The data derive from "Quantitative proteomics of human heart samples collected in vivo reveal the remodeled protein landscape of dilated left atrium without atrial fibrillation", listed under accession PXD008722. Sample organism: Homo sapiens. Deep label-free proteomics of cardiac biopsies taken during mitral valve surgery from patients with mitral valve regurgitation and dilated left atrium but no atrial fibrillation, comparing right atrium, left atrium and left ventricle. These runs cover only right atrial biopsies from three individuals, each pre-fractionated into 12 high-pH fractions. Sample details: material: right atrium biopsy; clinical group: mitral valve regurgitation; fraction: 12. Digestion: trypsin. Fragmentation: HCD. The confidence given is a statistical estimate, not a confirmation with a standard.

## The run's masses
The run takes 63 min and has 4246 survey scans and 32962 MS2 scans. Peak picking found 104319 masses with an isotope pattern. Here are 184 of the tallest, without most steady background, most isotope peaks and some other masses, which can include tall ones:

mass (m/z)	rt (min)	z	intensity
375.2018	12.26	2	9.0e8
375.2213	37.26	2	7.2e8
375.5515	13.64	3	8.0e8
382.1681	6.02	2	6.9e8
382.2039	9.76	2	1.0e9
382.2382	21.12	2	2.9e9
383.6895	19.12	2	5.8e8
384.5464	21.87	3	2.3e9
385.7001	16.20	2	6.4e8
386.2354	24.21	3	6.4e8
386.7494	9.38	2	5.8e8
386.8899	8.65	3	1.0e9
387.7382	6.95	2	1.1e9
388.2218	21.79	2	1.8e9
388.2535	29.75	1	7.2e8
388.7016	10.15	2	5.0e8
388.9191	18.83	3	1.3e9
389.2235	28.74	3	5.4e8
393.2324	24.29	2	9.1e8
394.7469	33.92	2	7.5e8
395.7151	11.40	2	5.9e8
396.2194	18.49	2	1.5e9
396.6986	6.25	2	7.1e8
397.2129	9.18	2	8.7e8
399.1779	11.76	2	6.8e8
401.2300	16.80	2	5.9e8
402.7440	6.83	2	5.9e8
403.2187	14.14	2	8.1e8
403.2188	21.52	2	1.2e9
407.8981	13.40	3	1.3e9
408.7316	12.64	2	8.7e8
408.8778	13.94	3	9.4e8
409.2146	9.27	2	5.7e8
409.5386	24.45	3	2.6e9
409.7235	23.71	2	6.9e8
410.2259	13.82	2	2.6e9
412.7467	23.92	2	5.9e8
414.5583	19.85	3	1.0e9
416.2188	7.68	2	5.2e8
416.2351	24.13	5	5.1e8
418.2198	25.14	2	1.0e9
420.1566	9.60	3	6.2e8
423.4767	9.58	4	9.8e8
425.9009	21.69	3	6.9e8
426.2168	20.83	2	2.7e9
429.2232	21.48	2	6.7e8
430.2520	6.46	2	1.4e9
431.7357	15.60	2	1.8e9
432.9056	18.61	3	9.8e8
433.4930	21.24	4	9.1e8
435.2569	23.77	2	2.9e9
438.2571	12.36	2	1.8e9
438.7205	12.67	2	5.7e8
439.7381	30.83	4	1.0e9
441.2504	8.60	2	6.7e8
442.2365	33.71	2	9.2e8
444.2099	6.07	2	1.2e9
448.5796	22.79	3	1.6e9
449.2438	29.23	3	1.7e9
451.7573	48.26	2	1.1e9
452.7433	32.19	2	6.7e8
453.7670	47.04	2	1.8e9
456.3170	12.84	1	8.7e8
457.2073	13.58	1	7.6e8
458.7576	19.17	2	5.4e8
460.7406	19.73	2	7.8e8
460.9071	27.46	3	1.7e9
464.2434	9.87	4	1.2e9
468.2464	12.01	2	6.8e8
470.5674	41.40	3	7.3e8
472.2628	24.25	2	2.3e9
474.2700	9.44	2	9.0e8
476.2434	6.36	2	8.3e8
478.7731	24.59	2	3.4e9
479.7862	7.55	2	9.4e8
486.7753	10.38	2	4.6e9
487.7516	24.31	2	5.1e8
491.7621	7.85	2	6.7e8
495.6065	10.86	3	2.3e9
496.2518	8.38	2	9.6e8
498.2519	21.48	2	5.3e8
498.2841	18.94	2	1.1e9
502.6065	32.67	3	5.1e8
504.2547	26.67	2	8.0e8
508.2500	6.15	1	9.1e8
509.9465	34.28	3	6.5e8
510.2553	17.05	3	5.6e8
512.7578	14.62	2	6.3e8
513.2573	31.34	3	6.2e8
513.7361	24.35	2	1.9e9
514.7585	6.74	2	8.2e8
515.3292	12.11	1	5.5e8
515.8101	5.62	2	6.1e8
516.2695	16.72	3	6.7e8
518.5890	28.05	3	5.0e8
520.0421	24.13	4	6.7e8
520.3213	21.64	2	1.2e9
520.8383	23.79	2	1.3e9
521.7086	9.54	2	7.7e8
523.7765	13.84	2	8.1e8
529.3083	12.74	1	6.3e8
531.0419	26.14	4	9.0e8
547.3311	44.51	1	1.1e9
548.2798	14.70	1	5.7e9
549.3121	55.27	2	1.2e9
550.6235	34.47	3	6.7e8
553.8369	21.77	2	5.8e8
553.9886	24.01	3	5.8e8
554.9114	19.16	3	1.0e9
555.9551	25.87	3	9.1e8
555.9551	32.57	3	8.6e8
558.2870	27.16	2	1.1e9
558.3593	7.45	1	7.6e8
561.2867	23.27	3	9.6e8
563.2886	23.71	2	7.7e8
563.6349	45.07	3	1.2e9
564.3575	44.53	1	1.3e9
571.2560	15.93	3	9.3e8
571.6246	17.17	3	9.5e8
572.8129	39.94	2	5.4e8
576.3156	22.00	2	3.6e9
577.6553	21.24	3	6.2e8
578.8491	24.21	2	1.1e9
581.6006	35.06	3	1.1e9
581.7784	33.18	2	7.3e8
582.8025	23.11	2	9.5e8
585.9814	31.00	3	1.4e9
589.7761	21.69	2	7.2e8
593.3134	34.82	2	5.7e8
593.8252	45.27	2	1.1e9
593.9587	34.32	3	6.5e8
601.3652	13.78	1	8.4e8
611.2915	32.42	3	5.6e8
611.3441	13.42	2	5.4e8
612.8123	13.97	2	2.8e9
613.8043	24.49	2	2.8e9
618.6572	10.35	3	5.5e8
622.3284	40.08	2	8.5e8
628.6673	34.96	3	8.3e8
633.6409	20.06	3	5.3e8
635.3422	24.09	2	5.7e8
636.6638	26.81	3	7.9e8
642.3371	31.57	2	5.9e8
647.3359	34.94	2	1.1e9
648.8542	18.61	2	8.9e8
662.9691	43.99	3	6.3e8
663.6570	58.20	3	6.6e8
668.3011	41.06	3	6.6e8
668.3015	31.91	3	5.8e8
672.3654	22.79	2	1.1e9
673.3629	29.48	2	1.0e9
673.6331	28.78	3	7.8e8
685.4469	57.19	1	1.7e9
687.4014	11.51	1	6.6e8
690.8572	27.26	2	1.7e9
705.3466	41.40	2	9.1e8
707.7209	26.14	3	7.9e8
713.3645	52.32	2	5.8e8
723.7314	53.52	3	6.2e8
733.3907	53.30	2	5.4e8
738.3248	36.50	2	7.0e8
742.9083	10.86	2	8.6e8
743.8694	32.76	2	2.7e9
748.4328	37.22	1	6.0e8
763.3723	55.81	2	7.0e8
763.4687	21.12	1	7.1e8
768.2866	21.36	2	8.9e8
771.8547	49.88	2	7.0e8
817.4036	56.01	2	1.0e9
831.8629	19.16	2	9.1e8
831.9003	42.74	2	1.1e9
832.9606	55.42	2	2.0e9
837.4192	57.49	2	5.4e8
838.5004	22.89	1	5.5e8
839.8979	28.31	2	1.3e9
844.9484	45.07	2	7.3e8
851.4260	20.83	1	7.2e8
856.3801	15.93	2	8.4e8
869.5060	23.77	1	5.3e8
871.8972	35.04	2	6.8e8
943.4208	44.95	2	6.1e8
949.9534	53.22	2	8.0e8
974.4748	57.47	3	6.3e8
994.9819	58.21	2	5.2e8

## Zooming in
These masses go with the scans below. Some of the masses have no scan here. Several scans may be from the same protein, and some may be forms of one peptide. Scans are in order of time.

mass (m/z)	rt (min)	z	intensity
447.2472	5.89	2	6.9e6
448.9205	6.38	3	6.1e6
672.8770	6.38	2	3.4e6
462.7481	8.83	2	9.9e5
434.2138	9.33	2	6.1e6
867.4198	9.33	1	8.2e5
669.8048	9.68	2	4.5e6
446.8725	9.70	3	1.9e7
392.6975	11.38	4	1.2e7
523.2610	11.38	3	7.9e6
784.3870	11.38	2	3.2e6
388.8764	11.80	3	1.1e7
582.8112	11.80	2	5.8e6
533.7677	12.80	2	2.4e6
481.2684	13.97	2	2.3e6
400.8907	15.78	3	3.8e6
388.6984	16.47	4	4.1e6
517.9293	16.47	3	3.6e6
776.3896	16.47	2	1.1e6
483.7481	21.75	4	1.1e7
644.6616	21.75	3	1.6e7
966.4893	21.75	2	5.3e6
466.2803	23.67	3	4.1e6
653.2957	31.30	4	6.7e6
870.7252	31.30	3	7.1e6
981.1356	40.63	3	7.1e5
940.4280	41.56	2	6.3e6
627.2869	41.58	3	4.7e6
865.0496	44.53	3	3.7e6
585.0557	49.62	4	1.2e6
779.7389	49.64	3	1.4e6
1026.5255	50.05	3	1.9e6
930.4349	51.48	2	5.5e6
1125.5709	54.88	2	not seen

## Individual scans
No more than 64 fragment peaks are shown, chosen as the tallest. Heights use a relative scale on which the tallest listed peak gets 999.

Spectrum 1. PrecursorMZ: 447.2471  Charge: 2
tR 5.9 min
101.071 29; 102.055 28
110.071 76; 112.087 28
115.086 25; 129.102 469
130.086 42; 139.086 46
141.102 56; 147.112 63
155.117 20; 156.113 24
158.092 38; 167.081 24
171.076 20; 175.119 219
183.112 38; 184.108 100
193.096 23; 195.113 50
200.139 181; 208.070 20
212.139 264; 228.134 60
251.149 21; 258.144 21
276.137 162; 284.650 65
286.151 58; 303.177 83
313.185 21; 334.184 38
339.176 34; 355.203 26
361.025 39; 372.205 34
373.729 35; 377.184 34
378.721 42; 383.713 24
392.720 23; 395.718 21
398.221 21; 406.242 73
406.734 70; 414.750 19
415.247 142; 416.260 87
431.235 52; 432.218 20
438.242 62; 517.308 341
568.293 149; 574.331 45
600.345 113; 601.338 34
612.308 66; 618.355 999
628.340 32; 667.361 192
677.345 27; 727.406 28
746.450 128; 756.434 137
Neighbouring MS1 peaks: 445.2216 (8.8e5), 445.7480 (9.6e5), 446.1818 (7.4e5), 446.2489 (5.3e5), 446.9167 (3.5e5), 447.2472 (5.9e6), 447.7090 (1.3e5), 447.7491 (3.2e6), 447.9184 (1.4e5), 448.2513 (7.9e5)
Peaks accounted for: 175.119: y1 +R, 303.177: y2 +Q, 416.260: y3 +I, 517.308: y4 +T, 618.355: y5 +T, 746.450: y6 +K, 373.729: y6++, 276.137: b2 +M[Oxidation]K, 377.184: b3 +T, 158.092: y1-NH3, 286.151: y2-NH3, 600.345: y5-H2O, 212.139: b2-CH4SO, 313.185: b3-CH4SO, 415.247: precursor-CH4SO++, 438.242: precursor-H2O++, 101.071: immonium Q, 112.087: immonium R-NH3
First choice: M[Oxidation]KTTIQR, secure

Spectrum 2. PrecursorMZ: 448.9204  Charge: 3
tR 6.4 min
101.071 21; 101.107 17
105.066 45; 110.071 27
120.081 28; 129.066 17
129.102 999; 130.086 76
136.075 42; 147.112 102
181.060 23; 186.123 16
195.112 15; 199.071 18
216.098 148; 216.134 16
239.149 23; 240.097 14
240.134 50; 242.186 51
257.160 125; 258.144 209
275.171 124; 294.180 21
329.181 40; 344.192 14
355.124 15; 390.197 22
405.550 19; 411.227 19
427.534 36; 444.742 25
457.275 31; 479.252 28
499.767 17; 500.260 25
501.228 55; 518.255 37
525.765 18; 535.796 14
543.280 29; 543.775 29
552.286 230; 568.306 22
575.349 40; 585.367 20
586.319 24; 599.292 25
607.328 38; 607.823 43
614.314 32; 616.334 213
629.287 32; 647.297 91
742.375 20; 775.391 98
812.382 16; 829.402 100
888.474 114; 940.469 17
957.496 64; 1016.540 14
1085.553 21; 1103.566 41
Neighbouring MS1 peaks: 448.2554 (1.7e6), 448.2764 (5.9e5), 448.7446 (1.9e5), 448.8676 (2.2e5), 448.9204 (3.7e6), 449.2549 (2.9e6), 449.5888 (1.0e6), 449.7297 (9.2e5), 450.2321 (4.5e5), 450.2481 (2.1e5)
Peaks accounted for: 147.112: y1 +K, 275.171: y2 +Q, 390.197: y3 +D, 518.255: y4 +Q, 647.297: y5 +E, 775.391: y6 +K, 888.474: y7 +L, 444.742: y7++, 1016.540: y8 +Q, 1103.566: y9 +S, 552.286: y9++, 616.334: y10++ +K, 411.227: y10+++, 242.186: b2 +IK, 457.275: b4 +SQ, 535.796: b9++, 129.102: y1-H2O, 130.086: y1-NH3, 257.160: y2-H2O, 258.144: y2-NH3, 501.228: y4-NH3, 629.287: y5-H2O, 499.767: y8-H2O++, 500.260: y8-NH3++, 1085.553: y9-H2O, 543.280: y9-H2O++, 543.775: y9-NH3++, 607.328: y10-H2O++, 607.823: y10-NH3++, 216.098: int. SQ, 216.134: int. KS, 329.181: int. SQL, 344.192: int. KSQ, 101.071: immonium Q, 101.107: immonium K
First choice: IKSQLKEQDQK, secure

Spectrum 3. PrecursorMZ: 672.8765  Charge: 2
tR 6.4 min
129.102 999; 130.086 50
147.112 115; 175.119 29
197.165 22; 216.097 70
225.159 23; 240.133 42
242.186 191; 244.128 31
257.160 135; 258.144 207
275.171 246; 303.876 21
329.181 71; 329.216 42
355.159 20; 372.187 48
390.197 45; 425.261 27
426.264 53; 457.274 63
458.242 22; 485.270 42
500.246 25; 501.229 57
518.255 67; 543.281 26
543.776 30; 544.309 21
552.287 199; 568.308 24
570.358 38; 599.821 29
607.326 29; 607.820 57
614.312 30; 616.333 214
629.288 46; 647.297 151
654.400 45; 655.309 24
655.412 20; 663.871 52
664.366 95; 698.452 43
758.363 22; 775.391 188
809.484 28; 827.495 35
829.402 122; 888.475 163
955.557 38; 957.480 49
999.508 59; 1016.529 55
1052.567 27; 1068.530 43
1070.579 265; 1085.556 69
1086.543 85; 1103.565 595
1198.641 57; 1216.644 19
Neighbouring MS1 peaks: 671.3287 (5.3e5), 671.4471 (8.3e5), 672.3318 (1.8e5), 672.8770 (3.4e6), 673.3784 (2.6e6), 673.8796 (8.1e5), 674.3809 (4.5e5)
The same neutral mass as scan 2, in a different charge state and at about the same time. Recurring here: scan 2's y4, y5, y6, y7, y8, y9, y9++ and y10++.
Peaks accounted for: 147.112: y1 +K, 275.171: y2 +Q, 390.197: y3 +D, 518.255: y4 +Q, 647.297: y5 +E, 775.391: y6 +K, 888.475: y7 +L, 1016.529: y8 +Q, 1103.565: y9 +S, 552.287: y9++, 616.333: y10++ +K, 242.186: b2 +IK, 329.216: b3 +S, 457.274: b4 +Q, 570.358: b5 +L, 698.452: b6 +K, 827.495: b7 +E, 955.557: b8 +Q, 1070.579: b9 +D, 1198.641: b10 +Q, 599.821: b10++, 129.102: y1-H2O, 130.086: y1-NH3, 257.160: y2-H2O, 258.144: y2-NH3, 372.187: y3-H2O, 500.246: y4-H2O, 501.229: y4-NH3, 629.288: y5-H2O, 758.363: y6-NH3, 999.508: y8-NH3, 1085.556: y9-H2O, 1086.543: y9-NH3, 543.281: y9-H2O++, 543.776: y9-NH3++, 607.326: y10-H2O++, 607.820: y10-NH3++, 225.159: b2-NH3, 809.484: b7-H2O, 1052.567: b9-H2O, 663.871: precursor-H2O++, 664.366: precursor-NH3++, 216.097: int. SQ, 329.181: int. SQL
First choice: IKSQLKEQDQK, secure

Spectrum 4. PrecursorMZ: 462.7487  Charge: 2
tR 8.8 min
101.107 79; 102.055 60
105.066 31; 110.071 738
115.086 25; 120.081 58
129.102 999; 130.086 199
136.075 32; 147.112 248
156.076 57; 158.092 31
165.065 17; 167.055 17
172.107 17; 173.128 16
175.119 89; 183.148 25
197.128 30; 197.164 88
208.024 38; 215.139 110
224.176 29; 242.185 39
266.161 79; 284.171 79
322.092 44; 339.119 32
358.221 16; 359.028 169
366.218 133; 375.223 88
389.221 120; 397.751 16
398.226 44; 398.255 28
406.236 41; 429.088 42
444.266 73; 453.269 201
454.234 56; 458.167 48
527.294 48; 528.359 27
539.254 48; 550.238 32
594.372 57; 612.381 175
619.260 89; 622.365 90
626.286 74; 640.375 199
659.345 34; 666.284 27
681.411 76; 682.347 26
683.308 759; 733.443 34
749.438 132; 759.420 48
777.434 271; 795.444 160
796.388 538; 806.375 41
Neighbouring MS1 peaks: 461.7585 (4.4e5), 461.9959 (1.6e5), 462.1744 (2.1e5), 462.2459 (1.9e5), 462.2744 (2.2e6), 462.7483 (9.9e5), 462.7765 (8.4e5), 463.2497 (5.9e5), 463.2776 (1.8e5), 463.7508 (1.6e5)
Peaks accounted for: 175.119: y1 +R, 539.254: y5, 626.286: y6 +S, 683.308: y7 +G, 796.388: y8 +L, 242.185: b2 +KL, 158.092: y1-NH3, 666.284: y7-NH3, 224.176: b2-H2O, 101.107: a1, 454.234: precursor-NH3++, 136.075: immonium Y
First choice: KLGSGSYGR, secure

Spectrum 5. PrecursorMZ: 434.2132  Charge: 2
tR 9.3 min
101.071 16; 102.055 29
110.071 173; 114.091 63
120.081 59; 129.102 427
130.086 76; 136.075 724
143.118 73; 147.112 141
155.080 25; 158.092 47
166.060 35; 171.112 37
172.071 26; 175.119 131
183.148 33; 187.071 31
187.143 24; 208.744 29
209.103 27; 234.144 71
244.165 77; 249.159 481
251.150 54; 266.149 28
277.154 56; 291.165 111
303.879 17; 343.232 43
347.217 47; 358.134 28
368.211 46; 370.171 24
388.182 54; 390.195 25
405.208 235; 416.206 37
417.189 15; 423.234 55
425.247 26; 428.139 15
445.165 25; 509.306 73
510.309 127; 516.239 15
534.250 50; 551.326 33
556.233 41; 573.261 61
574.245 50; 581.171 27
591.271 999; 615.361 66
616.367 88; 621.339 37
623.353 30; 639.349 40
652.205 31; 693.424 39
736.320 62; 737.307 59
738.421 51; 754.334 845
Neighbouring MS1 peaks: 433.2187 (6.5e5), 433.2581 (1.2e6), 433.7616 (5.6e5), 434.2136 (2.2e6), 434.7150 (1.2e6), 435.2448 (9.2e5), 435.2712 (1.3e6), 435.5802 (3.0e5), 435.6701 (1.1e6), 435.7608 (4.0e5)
Peaks accounted for: 147.112: y1 +K, 234.144: y2 +S, 291.165: y3 +G, 405.208: y4 +N, 534.250: y5 +E, 591.271: y6 +G, 754.334: y7 +Y, 277.154: b2 +IY, 129.102: y1-H2O, 130.086: y1-NH3, 388.182: y4-NH3, 516.239: y5-H2O, 573.261: y6-H2O, 574.245: y6-NH3, 736.320: y7-H2O, 737.307: y7-NH3, 249.159: a2, 172.071: int. NG, 187.071: int. GE, 358.134: int. GENG, 102.055: immonium E, 136.075: immonium Y
First choice: IYGENGSK, secure

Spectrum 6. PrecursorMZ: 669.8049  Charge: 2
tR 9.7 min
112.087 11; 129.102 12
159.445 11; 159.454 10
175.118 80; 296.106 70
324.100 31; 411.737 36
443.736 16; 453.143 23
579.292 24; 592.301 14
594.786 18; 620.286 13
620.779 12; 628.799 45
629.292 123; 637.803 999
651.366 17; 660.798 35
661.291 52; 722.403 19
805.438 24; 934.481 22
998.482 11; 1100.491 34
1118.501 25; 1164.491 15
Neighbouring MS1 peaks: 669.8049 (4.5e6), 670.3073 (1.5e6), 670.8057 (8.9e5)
Peaks accounted for: 175.118: y1 +R, 443.736: y7++, 324.100: b2 +C[Carbamidomethyl]Y, 453.143: b3 +E, 1164.491: b9, 651.366: y5-NH3, 722.403: y6-NH3, 411.737: y7-CH4SO++, 998.482: y8-NH3, 1100.491: b9-CH4SO, 296.106: a2, 637.803: precursor-CH4SO++, 660.798: precursor-H2O++, 661.291: precursor-NH3++, 112.087: immonium R-NH3
First choice: C[Carbamidomethyl]YEM[Oxidation]ASHLRR, probable

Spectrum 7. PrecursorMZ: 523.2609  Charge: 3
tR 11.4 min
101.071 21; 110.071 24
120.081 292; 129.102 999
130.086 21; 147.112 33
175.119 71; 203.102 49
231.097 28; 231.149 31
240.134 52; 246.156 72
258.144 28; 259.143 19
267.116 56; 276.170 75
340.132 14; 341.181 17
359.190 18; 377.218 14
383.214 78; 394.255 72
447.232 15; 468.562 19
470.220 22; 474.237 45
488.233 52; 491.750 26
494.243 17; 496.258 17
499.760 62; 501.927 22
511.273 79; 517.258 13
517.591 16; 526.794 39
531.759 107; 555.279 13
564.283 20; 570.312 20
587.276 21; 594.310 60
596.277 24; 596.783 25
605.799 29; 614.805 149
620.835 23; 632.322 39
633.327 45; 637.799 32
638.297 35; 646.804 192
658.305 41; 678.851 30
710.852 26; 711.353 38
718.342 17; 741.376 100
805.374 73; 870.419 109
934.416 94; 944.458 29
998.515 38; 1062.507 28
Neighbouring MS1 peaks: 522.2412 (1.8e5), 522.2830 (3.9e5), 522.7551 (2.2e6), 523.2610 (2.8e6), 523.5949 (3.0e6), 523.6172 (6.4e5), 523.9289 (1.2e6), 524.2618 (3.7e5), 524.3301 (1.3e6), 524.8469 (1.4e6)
Peaks accounted for: 175.119: y1 +R, 246.156: y2 +A, 383.214: y3 +H, 511.273: y4 +Q, 658.305: y5 +M[Oxidation], 805.374: y6 +F, 934.416: y7 +E, 1062.507: y8 +K, 531.759: y8++, 596.277: y9++ +E, 646.804: y10++ +T, 710.852: y11++ +K, 474.237: y11+++, 276.170: b2 +FK, 377.218: b3 +T, 494.243: y4-NH3, 594.310: y5-CH4SO, 741.376: y6-CH4SO, 870.419: y7-CH4SO, 998.515: y8-CH4SO, 499.760: y8-CH4SO++, 564.283: y9-CH4SO++, 587.276: y9-H2O++, 614.805: y10-CH4SO++, 637.799: y10-H2O++, 638.297: y10-NH3++, 678.851: y11-CH4SO++, 259.143: b2-NH3, 501.927: precursor-CH4SO+++, 517.258: precursor-H2O+++, 341.181: int. KTE-H2O, 359.190: int. KTE, 488.233: int. TEKE, 101.071: immonium Q, 110.071: immonium H, 120.081: immonium F, 517.591: precursor-H2O+++ iso1, 596.783: y9++ iso1, 711.353: y11++ iso1
First choice: FKTEKEFM[Oxidation]QHAR, secure

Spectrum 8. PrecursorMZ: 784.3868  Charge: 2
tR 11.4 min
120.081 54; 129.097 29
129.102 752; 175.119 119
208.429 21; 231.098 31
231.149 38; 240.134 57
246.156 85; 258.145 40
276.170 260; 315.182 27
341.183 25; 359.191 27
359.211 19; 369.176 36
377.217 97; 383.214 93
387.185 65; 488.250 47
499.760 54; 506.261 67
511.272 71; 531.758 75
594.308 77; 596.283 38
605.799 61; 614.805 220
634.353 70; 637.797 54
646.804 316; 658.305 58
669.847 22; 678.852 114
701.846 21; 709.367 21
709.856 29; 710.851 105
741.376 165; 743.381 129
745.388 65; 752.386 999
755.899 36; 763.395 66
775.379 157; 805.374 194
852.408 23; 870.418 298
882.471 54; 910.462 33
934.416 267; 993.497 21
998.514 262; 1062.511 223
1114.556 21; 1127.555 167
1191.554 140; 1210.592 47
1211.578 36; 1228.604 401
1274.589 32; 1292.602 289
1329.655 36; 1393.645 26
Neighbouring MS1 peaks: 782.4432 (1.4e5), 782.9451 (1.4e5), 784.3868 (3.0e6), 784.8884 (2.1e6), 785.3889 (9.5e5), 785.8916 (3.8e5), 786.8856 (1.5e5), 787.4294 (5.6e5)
The same neutral mass as scan 7, in a different charge state and at about the same time. Recurring here: scan 7's y5, y6, y7, y8, y8++, y9++, y10++ and y11++.
Peaks accounted for: 175.119: y1 +R, 246.156: y2 +A, 383.214: y3 +H, 511.272: y4 +Q, 658.305: y5 +M[Oxidation], 805.374: y6 +F, 934.416: y7 +E, 1062.511: y8 +K, 531.758: y8++, 1191.554: y9 +E, 596.283: y9++, 1292.602: y10 +T, 646.804: y10++, 710.851: y11++ +K, 276.170: b2 +FK, 377.217: b3 +T, 506.261: b4 +E, 634.353: b5 +K, 763.395: b6 +E, 910.462: b7 +F, 1393.645: b11, 594.308: y5-CH4SO, 741.376: y6-CH4SO, 870.418: y7-CH4SO, 998.514: y8-CH4SO, 499.760: y8-CH4SO++, 1127.555: y9-CH4SO, 1228.604: y10-CH4SO, 1274.589: y10-H2O, 614.805: y10-CH4SO++, 637.797: y10-H2O++, 678.852: y11-CH4SO++, 701.846: y11-H2O++, 359.211: b3-H2O, 488.250: b4-H2O, 745.388: b6-H2O, 993.497: b8-CH4SO, 1329.655: b11-CH4SO, 882.471: a7, 752.386: precursor-CH4SO++, 775.379: precursor-H2O++, 231.098: int. TE, 240.134: int. EK-H2O, 258.145: int. EK, 341.183: int. KTE-H2O, 359.191: int. KTE, 369.176: int. EKE-H2O, 387.185: int. EKE, 120.081: immonium F
First choice: FKTEKEFM[Oxidation]QHAR, secure

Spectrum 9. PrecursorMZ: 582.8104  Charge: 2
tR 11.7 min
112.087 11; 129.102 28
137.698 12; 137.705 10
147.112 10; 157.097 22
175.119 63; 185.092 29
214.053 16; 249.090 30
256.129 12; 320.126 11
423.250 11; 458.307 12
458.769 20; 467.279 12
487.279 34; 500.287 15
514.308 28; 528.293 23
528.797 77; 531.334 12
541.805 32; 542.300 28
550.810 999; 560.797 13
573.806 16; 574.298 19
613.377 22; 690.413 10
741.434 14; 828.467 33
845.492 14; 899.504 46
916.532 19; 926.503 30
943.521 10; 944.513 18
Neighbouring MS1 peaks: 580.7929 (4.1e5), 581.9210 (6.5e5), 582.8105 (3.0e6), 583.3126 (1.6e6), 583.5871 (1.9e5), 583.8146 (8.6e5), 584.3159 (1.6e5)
Peaks accounted for: 175.119: y1 +R, 531.334: y4 +SIR, 845.492: y7 +SQV, 423.250: y7++, 916.532: y8 +A, 458.769: y8++, 249.090: b2 +TM[Oxidation], 320.126: b3 +A, 514.308: y4-NH3, 613.377: y5-NH3, 741.434: y6-NH3, 828.467: y7-NH3, 899.504: y8-NH3, 185.092: b2-CH4SO, 256.129: b3-CH4SO, 926.503: b9-CH4SO, 550.810: precursor-CH4SO++, 573.806: precursor-H2O++, 574.298: precursor-NH3++, 112.087: immonium R-NH3
First choice: TM[Oxidation]ASQVSIRR, probable

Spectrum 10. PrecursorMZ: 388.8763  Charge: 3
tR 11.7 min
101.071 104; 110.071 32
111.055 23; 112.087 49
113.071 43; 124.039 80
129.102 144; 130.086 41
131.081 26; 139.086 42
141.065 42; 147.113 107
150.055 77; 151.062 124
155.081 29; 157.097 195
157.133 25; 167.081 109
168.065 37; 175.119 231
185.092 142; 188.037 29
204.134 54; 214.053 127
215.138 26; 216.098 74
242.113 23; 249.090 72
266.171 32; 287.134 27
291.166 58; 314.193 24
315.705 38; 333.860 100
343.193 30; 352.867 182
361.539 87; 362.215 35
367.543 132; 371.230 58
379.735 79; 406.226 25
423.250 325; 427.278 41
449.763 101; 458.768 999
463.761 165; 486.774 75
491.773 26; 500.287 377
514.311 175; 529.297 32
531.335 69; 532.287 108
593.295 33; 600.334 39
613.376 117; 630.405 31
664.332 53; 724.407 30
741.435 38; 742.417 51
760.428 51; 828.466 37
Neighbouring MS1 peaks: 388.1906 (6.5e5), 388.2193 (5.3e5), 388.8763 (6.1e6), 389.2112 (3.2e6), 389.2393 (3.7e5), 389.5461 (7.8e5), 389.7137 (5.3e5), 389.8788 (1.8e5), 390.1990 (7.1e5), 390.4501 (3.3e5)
Same neutral mass as scan 9, at another charge and at about the same time. Shared peaks include that scan's b2, y1, y4, y7++ and y8++.
Peaks accounted for: 175.119: y1 +R, 531.335: y4 +SIR, 266.171: y4++, 630.405: y5 +V, 315.705: y5++, 379.735: y6++ +Q, 423.250: y7++ +S, 458.768: y8++ +A, 532.287: y9++ +M[Oxidation], 249.090: b2 +TM[Oxidation], 314.193: y2-NH3, 427.278: y3-NH3, 514.311: y4-NH3, 613.376: y5-NH3, 741.435: y6-NH3, 828.466: y7-NH3, 449.763: y8-H2O++, 500.287: y9-CH4SO++, 185.092: b2-CH4SO, 367.543: precursor-CH4SO+++, 216.098: int. SQ, 287.134: int. ASQ, 101.071: immonium Q, 112.087: immonium R-NH3
First choice: TM[Oxidation]ASQVSIRR, secure

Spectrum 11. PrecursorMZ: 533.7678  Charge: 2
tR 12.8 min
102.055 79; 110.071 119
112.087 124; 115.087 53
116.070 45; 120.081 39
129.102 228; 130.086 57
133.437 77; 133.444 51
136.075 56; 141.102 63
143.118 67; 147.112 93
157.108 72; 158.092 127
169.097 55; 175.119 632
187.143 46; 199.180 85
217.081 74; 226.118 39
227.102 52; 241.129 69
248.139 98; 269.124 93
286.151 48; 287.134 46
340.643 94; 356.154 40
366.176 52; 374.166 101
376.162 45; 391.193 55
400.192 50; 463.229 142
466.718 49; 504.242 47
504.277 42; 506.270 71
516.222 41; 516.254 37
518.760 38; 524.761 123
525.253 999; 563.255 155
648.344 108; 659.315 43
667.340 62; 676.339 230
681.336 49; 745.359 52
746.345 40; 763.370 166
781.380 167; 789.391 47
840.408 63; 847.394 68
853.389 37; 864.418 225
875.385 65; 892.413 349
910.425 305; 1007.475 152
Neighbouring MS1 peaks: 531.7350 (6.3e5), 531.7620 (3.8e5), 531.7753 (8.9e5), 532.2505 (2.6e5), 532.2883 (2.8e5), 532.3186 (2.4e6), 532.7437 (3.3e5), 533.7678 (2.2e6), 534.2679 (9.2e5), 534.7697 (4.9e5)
Peaks accounted for: 175.119: y1 +R, 391.193: y3 +SE, 504.277: y4 +L, 667.340: y5 +Y, 781.380: y6 +N, 910.425: y7 +E, 286.151: b2 +RE, 400.192: b3 +N, 563.255: b4 +Y, 676.339: b5 +L, 763.370: b6 +S, 892.413: b7 +E, 157.108: y1-H2O, 158.092: y1-NH3, 287.134: y2-NH3, 374.166: y3-NH3, 269.124: b2-NH3, 659.315: b5-NH3, 745.359: b6-H2O, 746.345: b6-NH3, 875.385: b7-NH3, 648.344: a5, 864.418: a7, 524.761: precursor-H2O++, 525.253: precursor-NH3++, 217.081: int. SE, 102.055: immonium E, 112.087: immonium R-NH3, 136.075: immonium Y
First choice: RENYLSER, secure

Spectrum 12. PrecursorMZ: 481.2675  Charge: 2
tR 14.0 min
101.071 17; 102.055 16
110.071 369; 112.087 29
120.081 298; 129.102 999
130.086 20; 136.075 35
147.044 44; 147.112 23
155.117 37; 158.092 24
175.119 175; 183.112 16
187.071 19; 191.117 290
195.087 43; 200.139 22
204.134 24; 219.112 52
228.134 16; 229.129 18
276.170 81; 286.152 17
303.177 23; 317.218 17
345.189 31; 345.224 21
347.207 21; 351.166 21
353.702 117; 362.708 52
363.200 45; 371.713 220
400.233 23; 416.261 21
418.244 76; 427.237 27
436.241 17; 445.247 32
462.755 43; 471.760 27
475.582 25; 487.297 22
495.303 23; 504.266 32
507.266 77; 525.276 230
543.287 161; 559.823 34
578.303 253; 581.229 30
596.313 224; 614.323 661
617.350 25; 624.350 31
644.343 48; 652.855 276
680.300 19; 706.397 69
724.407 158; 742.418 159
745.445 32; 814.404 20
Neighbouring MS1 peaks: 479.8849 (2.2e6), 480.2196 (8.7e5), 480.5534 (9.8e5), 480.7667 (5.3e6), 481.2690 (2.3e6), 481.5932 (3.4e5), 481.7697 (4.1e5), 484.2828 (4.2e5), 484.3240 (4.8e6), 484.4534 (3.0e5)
Peaks accounted for: no ion series assigned
First choice: unknown

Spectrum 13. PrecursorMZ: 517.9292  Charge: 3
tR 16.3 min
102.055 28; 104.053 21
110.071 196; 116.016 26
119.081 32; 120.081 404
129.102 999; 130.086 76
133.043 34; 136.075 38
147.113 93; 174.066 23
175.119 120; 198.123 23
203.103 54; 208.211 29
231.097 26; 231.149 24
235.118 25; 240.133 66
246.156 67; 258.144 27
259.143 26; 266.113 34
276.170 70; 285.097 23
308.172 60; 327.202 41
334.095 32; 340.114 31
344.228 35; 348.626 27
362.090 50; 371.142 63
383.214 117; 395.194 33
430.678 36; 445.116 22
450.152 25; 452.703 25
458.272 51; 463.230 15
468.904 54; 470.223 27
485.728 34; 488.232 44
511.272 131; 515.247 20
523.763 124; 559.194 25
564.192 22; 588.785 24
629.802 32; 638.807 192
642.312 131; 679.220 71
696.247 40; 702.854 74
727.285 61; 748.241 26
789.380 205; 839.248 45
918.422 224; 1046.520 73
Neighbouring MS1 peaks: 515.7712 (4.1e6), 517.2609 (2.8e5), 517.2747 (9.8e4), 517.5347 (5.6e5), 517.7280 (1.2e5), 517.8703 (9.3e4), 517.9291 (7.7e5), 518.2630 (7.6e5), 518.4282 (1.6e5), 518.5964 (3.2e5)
Relative to scan 8, this peptide measures about 15.99 Da lighter. The peaks in common include scan 8's b2, y1, y2, y3 and y4. Moved by the same mass, divided by the ion's charge: that scan's y5 to 642.312, y6 to 789.380, y7 to 918.422, y8 to 1046.520, y8++ to 523.763.
Peaks accounted for: 175.119: y1 +R, 246.156: y2 +A, 383.214: y3 +H, 511.272: y4 +Q, 642.312: y5 +M, 789.380: y6 +F, 395.194: y6++, 918.422: y7 +E, 1046.520: y8 +K, 523.763: y8++, 638.807: y10++ +TE, 702.854: y11++ +K, 468.904: y11+++, 276.170: b2 +FK, 515.247: y8-NH3++, 629.802: y10-H2O++, 259.143: b2-NH3, 203.103: int. TE-CO, 231.097: int. TE, 240.133: int. EK-H2O, 258.144: int. EK, 488.232: int. TEKE, 102.055: immonium E, 104.053: immonium M, 110.071: immonium H, 120.081: immonium F
First choice: FKTEKEFMQHAR, secure

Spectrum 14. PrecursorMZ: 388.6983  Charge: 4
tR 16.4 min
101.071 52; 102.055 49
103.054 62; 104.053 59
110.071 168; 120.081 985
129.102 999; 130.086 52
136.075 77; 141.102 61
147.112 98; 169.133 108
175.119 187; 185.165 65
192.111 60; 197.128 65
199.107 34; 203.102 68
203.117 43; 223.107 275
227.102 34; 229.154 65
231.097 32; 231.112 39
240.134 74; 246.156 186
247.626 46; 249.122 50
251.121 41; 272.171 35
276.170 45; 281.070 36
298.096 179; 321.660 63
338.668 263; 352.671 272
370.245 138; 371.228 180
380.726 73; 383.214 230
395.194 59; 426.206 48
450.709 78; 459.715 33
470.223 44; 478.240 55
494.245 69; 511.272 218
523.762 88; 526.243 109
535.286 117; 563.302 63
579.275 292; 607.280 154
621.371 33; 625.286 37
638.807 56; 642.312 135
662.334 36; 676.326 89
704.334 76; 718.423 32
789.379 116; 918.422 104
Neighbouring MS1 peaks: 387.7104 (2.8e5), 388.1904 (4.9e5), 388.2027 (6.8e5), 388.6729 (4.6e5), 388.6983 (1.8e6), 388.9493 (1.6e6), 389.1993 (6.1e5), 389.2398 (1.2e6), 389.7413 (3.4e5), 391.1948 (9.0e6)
The same neutral mass as scan 13, at another charge and at about the same time. Shared peaks include that scan's y3, y4, y5, y6, y6++, y7, y8++ and y10++.
Peaks accounted for: 175.119: y1 +R, 246.156: y2 +A, 383.214: y3 +H, 192.111: y3++, 511.272: y4 +Q, 642.312: y5 +M, 321.660: y5++, 789.379: y6 +F, 395.194: y6++, 918.422: y7 +E, 459.715: y7++, 523.762: y8++ +K, 638.807: y10++ +TE, 426.206: y10+++, 276.170: b2 +FK, 494.245: y4-NH3, 247.626: y4-NH3++, 625.286: y5-NH3, 450.709: y7-H2O++, 579.275: y9-H2O++, 203.102: int. TE-CO, 231.097: int. TE, 101.071: immonium Q, 102.055: immonium E, 104.053: immonium M, 110.071: immonium H, 120.081: immonium F
First choice: FKTEKEFMQHAR, secure

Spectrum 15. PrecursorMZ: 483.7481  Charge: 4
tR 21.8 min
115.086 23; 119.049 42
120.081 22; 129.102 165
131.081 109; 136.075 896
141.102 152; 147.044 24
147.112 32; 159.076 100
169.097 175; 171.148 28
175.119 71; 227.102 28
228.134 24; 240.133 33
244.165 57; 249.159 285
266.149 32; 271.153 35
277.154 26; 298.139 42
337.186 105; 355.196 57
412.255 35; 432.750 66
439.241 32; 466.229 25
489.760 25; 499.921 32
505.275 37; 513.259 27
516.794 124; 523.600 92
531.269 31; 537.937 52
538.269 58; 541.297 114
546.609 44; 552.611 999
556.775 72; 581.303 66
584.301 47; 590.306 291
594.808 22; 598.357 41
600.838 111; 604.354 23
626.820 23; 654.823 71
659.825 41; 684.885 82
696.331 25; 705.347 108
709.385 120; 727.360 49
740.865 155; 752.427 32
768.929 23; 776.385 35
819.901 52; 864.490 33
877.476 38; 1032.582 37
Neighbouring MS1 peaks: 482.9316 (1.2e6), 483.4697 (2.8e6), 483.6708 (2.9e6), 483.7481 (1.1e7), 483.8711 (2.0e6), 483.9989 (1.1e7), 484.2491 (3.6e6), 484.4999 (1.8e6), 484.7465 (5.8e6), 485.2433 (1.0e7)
Peaks accounted for: 175.119: y1 +R, 581.303: y5, 696.331: y6 +D, 556.775: y9++ +PYR, 499.921: y13+++, 523.600: y14+++ +A, 552.611: y15+++ +S, 590.306: y16+++ +L, 277.154: b2 +YL, 654.823: y11-NH3++, 705.347: y12-NH3++, 740.865: y13-NH3++, 776.385: y14-NH3++, 819.901: y15-NH3++, 249.159: a2, 131.081: int. SA-CO, 159.076: int. SA, 136.075: immonium Y
First choice: YLSAATGRPYRDTAAYR, secure

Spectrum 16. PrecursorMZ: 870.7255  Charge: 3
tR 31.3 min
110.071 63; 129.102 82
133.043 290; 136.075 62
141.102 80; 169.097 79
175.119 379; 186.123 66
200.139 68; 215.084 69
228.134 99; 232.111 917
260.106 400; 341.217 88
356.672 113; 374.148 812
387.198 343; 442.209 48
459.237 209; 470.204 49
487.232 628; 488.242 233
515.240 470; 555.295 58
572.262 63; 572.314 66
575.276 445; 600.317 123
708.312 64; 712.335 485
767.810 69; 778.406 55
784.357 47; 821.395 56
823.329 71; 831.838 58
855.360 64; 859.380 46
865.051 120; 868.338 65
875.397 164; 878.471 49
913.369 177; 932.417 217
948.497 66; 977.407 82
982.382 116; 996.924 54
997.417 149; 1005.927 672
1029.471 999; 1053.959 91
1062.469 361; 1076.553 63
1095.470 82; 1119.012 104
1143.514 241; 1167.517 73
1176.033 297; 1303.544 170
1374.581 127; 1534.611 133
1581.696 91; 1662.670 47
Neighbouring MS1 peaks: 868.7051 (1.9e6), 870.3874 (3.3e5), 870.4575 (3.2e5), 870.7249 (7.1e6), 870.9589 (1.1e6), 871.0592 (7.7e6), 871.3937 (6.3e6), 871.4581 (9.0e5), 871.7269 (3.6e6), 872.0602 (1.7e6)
Peaks accounted for: 175.119: y1 +R, 387.198: y3 +PD, 488.242: y4 +T, 575.276: y5 +S, 712.335: y6 +H, 356.672: y6++, 875.397: y7 +Y, 932.417: y8 +G, 1029.471: y9 +P, 515.240: y9++, 1143.514: y10 +N, 572.262: y10++, 1303.544: y11 +C[Carbamidomethyl], 1374.581: y12 +A, 1534.611: y13 +C[Carbamidomethyl], 767.810: y13++, 1662.670: y14 +Q, 831.838: y14++, 913.369: y15++ +Y, 1005.927: y17++ +GK, 1062.469: y18++ +I, 1119.012: y19++ +L, 1176.033: y20++ +N, 784.357: y20+++, 260.106: b2 +C[Carbamidomethyl]V, 374.148: b3 +N, 487.232: b4 +L, 600.317: b5 +I, 948.497: b8 +GKY, 1076.553: b9 +Q, 1581.696: b13, 823.329: y14-NH3++, 996.924: y17-H2O++, 997.417: y17-NH3++, 1053.959: y18-NH3++, 1167.517: y20-NH3++, 470.204: b4-NH3, 859.380: b15-H2O++, 133.043: a1, 232.111: a2, 459.237: a4, 865.051: precursor-NH3+++, 186.123: int. GK, 200.139: int. NL-CO, 228.134: int. NL, 341.217: int. NLI, 110.071: immonium H, 136.075: immonium Y
First choice: C[Carbamidomethyl]VNLIGKYQC[Carbamidomethyl]AC[Carbamidomethyl]NPGYHSTPDR, secure

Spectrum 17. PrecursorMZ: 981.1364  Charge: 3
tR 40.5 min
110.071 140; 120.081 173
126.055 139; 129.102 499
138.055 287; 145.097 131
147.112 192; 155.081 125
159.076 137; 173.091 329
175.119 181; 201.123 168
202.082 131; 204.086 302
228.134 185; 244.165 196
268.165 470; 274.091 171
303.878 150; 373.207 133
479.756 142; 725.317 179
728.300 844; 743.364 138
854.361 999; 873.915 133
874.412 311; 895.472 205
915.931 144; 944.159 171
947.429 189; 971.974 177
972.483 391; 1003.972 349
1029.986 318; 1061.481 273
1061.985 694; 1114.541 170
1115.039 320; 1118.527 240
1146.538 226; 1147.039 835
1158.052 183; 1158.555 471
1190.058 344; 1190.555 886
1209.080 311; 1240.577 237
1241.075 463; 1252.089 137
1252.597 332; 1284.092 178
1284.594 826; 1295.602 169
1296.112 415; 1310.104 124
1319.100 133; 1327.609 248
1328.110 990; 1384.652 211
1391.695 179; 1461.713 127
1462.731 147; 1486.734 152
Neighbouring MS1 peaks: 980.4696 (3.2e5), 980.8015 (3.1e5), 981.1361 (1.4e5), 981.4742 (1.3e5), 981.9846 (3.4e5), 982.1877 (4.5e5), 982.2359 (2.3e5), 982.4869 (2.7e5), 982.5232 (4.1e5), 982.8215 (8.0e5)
Peaks accounted for: 175.119: y1 +R, 479.756: y8++, 873.915: y16++, 947.429: y17++ +M[Oxidation], 1003.972: y18++ +L, 1061.481: y19++ +D, 1146.538: y21++ +GL, 1190.058: y22++ +S, 1240.577: y23++ +T, 1284.092: y24++ +S, 1327.609: y25++ +S, 173.091: b2 +AT, 373.207: b4 +LS, 971.974: y18-CH4SO++, 1114.541: y21-CH4SO++, 1158.052: y22-CH4SO++, 1252.089: y24-CH4SO++, 1295.602: y25-CH4SO++, 1319.100: y25-NH3++, 155.081: b2-H2O, 268.165: b3-H2O, 145.097: a2, 874.412: y16++ iso1, 972.483: y18-CH4SO++ iso1, 1061.985: y19++ iso1, 1115.039: y21-CH4SO++ iso1, 1147.039: y21++ iso1, 1158.555: y22-CH4SO++ iso1, 1190.555: y22++ iso1, 1241.075: y23++ iso1, 1252.597: y24-CH4SO++ iso1, 1284.594: y24++ iso1, 1296.112: y25-CH4SO++ iso1, 1328.110: y25++ iso1
First choice: ATLSSTSGLDLM[Oxidation]SESGEGEISPQREVSR selected as M+2, probable

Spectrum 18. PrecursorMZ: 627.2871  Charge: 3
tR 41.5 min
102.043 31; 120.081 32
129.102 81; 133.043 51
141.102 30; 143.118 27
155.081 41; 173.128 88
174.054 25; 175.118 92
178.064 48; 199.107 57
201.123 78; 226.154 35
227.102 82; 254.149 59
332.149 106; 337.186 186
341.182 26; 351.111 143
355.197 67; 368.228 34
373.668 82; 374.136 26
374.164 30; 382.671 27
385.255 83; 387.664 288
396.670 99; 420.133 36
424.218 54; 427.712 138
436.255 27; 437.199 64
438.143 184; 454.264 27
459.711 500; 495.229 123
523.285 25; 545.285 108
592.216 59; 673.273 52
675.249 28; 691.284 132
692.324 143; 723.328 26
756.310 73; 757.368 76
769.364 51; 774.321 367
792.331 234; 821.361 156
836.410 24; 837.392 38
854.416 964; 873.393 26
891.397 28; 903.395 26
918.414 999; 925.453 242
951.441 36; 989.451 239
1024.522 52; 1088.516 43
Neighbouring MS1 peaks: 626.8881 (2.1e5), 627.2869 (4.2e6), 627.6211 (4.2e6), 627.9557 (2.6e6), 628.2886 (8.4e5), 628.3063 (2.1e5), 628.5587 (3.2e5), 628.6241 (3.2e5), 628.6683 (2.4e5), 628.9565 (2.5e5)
Peaks accounted for: 175.118: y1 +R, 385.255: y3 +PI, 545.285: y4 +C[Carbamidomethyl], 692.324: y5 +M[Oxidation], 821.361: y6 +E, 918.414: y7 +P, 459.711: y7++, 989.451: y8 +A, 495.229: y8++, 1088.516: y9 +V, 351.111: b2 +C[Carbamidomethyl]W[Trp->Kynurenin], 438.143: b3 +S, 592.216: b5 +PG, 691.284: b6 +V, 792.331: b7 +T, 891.397: b8 +V, 368.228: y3-NH3, 757.368: y6-CH4SO, 854.416: y7-CH4SO, 427.712: y7-CH4SO++, 925.453: y8-CH4SO, 1024.522: y9-CH4SO, 420.133: b3-H2O, 673.273: b6-H2O, 774.321: b7-H2O, 873.393: b8-H2O, 133.043: a1, 155.081: int. PG, 173.128: int. VT-CO, 199.107: int. PE-CO, 201.123: int. VT, 227.102: int. PE, 254.149: int. PGV, 341.182: int. SPGV, 355.197: int. PGVT, 374.136: int. PEM[Oxidation], 454.264: int. PGVTV
First choice: C[Carbamidomethyl]W[Trp->Kynurenin]SPGVTVAPEM[Oxidation]C[Carbamidomethyl]PIR, probable

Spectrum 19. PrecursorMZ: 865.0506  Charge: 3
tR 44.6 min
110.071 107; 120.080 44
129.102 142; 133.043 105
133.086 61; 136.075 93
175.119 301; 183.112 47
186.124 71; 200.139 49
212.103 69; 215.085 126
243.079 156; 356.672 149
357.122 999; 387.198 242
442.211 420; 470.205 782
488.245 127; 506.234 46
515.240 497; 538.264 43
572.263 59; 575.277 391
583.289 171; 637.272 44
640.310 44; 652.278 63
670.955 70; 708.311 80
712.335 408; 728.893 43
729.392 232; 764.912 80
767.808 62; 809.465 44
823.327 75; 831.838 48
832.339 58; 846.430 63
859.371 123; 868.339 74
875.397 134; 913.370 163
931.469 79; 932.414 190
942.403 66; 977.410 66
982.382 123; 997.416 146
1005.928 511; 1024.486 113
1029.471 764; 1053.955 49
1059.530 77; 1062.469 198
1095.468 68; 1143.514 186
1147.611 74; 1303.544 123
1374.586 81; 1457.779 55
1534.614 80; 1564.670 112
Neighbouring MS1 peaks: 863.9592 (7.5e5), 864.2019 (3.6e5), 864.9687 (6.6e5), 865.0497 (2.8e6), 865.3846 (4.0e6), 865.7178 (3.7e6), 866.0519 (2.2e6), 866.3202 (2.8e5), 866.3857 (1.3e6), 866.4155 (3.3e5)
Relative to scan 16, the neutral mass is about 17.02 Da lighter. Shared peaks include scan 16's y11, y12, y13, y13++, y14++, y15++, y17++ and y18++. Shifted by that mass: scan 16's b2 to 243.079, b3 to 357.122, b4 to 470.205, b5 to 583.289, b8 to 931.469.
Peaks accounted for: 175.119: y1 +R, 387.198: y3 +PD, 488.245: y4 +T, 575.277: y5 +S, 712.335: y6 +H, 356.672: y6++, 875.397: y7 +Y, 932.414: y8 +G, 1029.471: y9 +P, 515.240: y9++, 1143.514: y10 +N, 572.263: y10++, 1303.544: y11 +C[Carbamidomethyl], 652.278: y11++, 1374.586: y12 +A, 1534.614: y13 +C[Carbamidomethyl], 767.808: y13++, 831.838: y14++ +Q, 913.370: y15++ +Y, 977.410: y16++ +K, 1005.928: y17++ +G, 1062.469: y18++ +I, 243.079: b2 +C[Pyro-carbamidomethyl]V, 357.122: b3 +N, 470.205: b4 +L, 583.289: b5 +I, 640.310: b6 +G, 931.469: b8 +KY, 1059.530: b9 +Q, 1564.670: b13, 506.234: y9-H2O++, 823.327: y14-NH3++, 997.416: y17-NH3++, 1053.955: y18-NH3++, 1095.468: b19-NH3++, 215.085: a2, 442.211: a4, 859.371: precursor-NH3+++, 186.124: int. GK, 212.103: int. NP, 110.071: immonium H, 133.043: immonium C(cam), 136.075: immonium Y, 832.339: y14++ iso1
First choice: C[Pyro-carbamidomethyl]VNLIGKYQC[Carbamidomethyl]AC[Carbamidomethyl]NPGYHSTPDR, favoured

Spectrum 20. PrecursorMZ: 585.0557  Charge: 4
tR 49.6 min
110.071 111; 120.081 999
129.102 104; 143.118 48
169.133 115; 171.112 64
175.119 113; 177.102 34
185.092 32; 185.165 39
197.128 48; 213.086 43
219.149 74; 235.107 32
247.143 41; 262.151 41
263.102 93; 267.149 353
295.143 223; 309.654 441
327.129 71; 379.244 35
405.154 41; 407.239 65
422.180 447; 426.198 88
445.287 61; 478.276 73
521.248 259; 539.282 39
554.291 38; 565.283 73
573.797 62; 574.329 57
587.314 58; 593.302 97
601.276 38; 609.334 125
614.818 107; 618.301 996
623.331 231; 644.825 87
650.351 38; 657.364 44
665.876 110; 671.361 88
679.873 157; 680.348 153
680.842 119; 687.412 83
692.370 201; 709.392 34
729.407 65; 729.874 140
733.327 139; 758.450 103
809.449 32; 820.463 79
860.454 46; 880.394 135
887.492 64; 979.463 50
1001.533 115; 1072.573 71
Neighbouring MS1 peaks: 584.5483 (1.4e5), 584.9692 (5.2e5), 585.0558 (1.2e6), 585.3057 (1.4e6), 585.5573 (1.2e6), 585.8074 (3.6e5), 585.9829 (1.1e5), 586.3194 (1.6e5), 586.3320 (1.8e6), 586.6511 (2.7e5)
Peaks accounted for: 175.119: y1 +R, 262.151: y2 +S, 422.180: y3 +C[Carbamidomethyl], 521.248: y4 +V, 618.301: y5 +P, 309.654: y5++, 733.327: y6 +D, 880.394: y7 +F, 979.463: y8 +V, 171.112: b2 +GL, 407.239: b4 +VH, 478.276: b5 +A, 593.302: b6 +D, 692.370: b7 +V, 820.463: b8 +K, 573.797: b11++ +PDN, 623.331: b12++ +V, 679.873: b13++ +L, 729.407: b14++ +V, 860.454: b16++ +FD, 405.154: y3-NH3, 601.276: y5-NH3, 644.825: y11-NH3++, 565.283: b11-NH3++, 614.818: b12-NH3++, 671.361: b13-NH3++, 143.118: a2, 379.244: a4, 169.133: int. PV-CO, 185.092: int. PD-CO, 197.128: int. PV, 213.086: int. PD, 219.149: int. VF-CO, 235.107: int. FD-CO, 247.143: int. VF, 263.102: int. FD, 327.129: int. PDN, 426.198: int. PDNV, 539.282: int. PDNVL, 110.071: immonium H, 120.081: immonium F
First choice: GLVHADVKPDNVLVFDPVC[Carbamidomethyl]SR, secure
Looks chimeric with: FFVADTANEALEAAKR, charge 3, m/z 584.97; its peaks: 295.143: b2, 445.287: y4, 574.329: y5, 687.412: y6, 758.450: y7, 887.492: y8, 1001.533: y9, 1072.573: y10

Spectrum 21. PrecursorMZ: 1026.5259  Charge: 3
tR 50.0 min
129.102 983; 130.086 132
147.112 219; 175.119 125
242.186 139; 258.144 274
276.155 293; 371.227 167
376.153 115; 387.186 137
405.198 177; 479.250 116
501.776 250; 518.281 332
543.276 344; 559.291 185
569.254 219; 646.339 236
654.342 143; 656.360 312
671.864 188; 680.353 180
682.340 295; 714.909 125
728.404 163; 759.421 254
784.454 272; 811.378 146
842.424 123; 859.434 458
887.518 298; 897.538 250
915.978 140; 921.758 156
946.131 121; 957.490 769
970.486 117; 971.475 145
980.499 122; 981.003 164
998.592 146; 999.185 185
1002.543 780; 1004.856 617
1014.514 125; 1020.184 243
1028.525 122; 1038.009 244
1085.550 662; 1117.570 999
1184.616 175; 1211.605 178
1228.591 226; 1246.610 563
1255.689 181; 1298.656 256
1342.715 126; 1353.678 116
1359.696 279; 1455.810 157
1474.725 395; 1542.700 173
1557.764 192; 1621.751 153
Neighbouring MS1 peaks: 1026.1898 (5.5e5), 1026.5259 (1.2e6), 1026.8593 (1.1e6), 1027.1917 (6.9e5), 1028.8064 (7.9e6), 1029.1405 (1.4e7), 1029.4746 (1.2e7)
Peaks accounted for: 175.119: y1 +R, 957.490: y10, 479.250: y10++, 1028.525: y11 +A, 1085.550: y12 +G, 543.276: y12++, 1184.616: y13 +V, 1298.656: y14 +N, 569.254: b5, 682.340: b6 +I, 654.342: a6, 1020.184: precursor-H2O+++
First choice: LPDDQIPKTNC[Carbamidomethyl]NVAVINVGAPAAGMNAAVR selected as M+1, probable

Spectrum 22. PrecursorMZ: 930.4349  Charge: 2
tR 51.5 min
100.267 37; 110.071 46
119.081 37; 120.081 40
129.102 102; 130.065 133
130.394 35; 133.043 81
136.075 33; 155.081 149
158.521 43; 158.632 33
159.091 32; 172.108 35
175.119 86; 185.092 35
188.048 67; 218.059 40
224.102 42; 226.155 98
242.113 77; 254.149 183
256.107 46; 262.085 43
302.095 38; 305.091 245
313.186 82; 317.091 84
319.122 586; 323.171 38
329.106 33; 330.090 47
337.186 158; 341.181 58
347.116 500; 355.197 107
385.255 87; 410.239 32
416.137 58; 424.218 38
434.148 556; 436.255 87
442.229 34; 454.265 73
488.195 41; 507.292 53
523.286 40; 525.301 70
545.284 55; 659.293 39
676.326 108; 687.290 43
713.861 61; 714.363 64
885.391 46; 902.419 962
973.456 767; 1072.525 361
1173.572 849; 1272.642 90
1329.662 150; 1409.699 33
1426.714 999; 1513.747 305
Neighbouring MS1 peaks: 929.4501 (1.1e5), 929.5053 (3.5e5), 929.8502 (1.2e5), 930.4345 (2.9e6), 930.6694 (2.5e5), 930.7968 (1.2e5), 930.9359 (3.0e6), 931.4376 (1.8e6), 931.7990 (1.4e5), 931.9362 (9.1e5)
Relative to scan 18, this peptide measures about 19.98 Da lighter. Recurring here: scan 18's y1, y3 and y4.
Peaks accounted for: 175.119: y1 +R, 385.255: y3 +PI, 545.284: y4 +C[Carbamidomethyl], 676.326: y5 +M, 902.419: y7 +PE, 973.456: y8 +A, 1072.525: y9 +V, 1173.572: y10 +T, 1272.642: y11 +V, 1329.662: y12 +G, 1426.714: y13 +P, 713.861: y13++, 1513.747: y14 +S, 347.116: b2 +C[Carbamidomethyl]W, 434.148: b3 +S, 687.290: b6 +PGV, 659.293: y5-NH3, 885.391: y7-NH3, 1409.699: y13-NH3, 329.106: b2-H2O, 416.137: b3-H2O, 133.043: a1, 319.122: a2, 155.081: int. PG, 185.092: int. SP, 224.102: int. SPG-H2O, 242.113: int. SPG, 254.149: int. PGV, 341.181: int. SPGV, 355.197: int. PGVT, 454.265: int. PGVTV, 525.301: int. PGVTVA, 159.091: immonium W, 714.363: y13++ iso1
First choice: C[Carbamidomethyl]WSPGVTVAPEMC[Carbamidomethyl]PIR, secure

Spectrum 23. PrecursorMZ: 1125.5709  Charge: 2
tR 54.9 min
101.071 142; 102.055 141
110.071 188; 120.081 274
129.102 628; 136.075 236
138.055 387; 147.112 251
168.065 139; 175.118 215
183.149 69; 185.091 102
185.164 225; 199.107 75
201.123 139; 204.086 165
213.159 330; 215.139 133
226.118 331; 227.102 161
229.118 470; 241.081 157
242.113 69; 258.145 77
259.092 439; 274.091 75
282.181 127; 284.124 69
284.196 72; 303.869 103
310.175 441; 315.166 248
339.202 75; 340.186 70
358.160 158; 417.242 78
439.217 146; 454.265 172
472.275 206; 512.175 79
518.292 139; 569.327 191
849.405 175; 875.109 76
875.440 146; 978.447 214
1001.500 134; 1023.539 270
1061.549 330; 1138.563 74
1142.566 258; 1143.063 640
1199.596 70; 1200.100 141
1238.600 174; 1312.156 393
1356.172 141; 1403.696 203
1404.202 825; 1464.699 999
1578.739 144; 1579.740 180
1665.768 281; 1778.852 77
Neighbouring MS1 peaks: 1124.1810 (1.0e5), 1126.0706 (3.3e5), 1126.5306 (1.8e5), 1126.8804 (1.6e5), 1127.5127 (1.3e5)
Peaks accounted for: 147.112: y1 +K, 417.242: y4 +GNV, 518.292: y5 +T, 849.405: y7 +EW[Oxidation], 978.447: y8 +E, 1238.600: y10 +LF, 1464.699: y12 +PE, 1578.739: y13 +N, 1665.768: y14 +S, 1778.852: y15 +L, 213.159: b2 +IV, 284.196: b3 +A, 472.275: b5 +ST, 129.102: y1-H2O, 454.265: b5-H2O, 185.164: a2, 258.145: int. VAS, 315.166: int. LSN, 340.186: int. PEL, 102.055: immonium E, 120.081: immonium F, 1579.740: y13 iso1
First choice: IVASTLSNPELFEEW[Oxidation]TGNVK, favoured

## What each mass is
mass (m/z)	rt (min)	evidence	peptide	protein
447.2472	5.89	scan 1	M[Oxidation]KTTIQR	PFKP
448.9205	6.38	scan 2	IKSQLKEQDQK	LMO7
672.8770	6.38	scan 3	IKSQLKEQDQK	LMO7
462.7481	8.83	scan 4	KLGSGSYGR	SBK3
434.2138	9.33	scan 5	IYGENGSK	LMO7
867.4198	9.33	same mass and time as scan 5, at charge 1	IYGENGSK	LMO7
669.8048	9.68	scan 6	C[Carbamidomethyl]YEM[Oxidation]ASHLRR	PFN1
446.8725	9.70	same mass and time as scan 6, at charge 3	C[Carbamidomethyl]YEM[Oxidation]ASHLRR	PFN1
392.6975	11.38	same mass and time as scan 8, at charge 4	FKTEKEFM[Oxidation]QHAR	MRPL45
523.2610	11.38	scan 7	FKTEKEFM[Oxidation]QHAR	MRPL45
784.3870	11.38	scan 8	FKTEKEFM[Oxidation]QHAR	MRPL45
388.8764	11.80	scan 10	TM[Oxidation]ASQVSIRR	MRPL45
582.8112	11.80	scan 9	TM[Oxidation]ASQVSIRR	MRPL45
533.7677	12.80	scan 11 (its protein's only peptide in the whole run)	RENYLSER	TRAK1 (rests on one peptide)
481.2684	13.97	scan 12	unknown	-
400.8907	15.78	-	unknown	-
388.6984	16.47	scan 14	FKTEKEFMQHAR	MRPL45
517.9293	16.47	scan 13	FKTEKEFMQHAR	MRPL45
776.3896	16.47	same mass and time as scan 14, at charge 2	FKTEKEFMQHAR	MRPL45
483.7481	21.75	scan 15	YLSAATGRPYRDTAAYR	FMC1
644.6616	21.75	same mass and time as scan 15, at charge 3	YLSAATGRPYRDTAAYR	FMC1
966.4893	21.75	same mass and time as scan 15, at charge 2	YLSAATGRPYRDTAAYR	FMC1
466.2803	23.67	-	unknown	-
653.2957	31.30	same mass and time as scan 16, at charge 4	C[Carbamidomethyl]VNLIGKYQC[Carbamidomethyl]AC[Carbamidomethyl]NPGYHSTPDR	FBN1
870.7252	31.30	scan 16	C[Carbamidomethyl]VNLIGKYQC[Carbamidomethyl]AC[Carbamidomethyl]NPGYHSTPDR	FBN1
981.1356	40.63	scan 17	ATLSSTSGLDLM[Oxidation]SESGEGEISPQREVSR selected as M+2	LMO7
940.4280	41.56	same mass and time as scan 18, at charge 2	C[Carbamidomethyl]W[Trp->Kynurenin]SPGVTVAPEM[Oxidation]C[Carbamidomethyl]PIR	FBN1
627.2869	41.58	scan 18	C[Carbamidomethyl]W[Trp->Kynurenin]SPGVTVAPEM[Oxidation]C[Carbamidomethyl]PIR	FBN1
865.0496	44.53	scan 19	C[Pyro-carbamidomethyl]VNLIGKYQC[Carbamidomethyl]AC[Carbamidomethyl]NPGYHSTPDR (uncertain)	FBN1, if the peptide is right
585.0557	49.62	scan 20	GLVHADVKPDNVLVFDPVC[Carbamidomethyl]SR	SBK3
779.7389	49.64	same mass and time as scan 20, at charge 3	GLVHADVKPDNVLVFDPVC[Carbamidomethyl]SR	SBK3
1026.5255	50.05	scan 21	LPDDQIPKTNC[Carbamidomethyl]NVAVINVGAPAAGMNAAVR selected as M+1	PFKP
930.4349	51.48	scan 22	C[Carbamidomethyl]WSPGVTVAPEMC[Carbamidomethyl]PIR	FBN1
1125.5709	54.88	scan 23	IVASTLSNPELFEEW[Oxidation]TGNVK (uncertain)	GOT1, if the peptide is right

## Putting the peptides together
- Scans 1 and 21: 2 peptides of ATP-dependent 6-phosphofructokinase, platelet type (PFKP, Q01813). These scans cover residues 401-430 and 626-632 of its 784 residues.
- Scans 2, 3, 5 and 17: 3 peptides of LIM domain only protein 7 (LMO7, Q8WWI1). These scans cover residues 696-703, 727-737 and 1006-1033 of its 1683 residues.
- Scans 4 and 20: 2 peptides of Uncharacterized serine/threonine-protein kinase SBK3 (SBK3, P0C264). These scans cover residues 48-56 and 158-178 of its 359 residues.
- Scans 7, 8, 9, 10, 13 and 14: 2 peptides of Large ribosomal subunit protein mL45 (MRPL45, Q9BRJ2). These scans cover residues 50-61 and 115-124 of its 306 residues.
- Scans 16, 18 and 22: 2 peptides of Fibrillin-1 (FBN1, P35555). These scans cover residues 365-380 and 1171-1192 of its 2871 residues. Scan 19 may belong here too.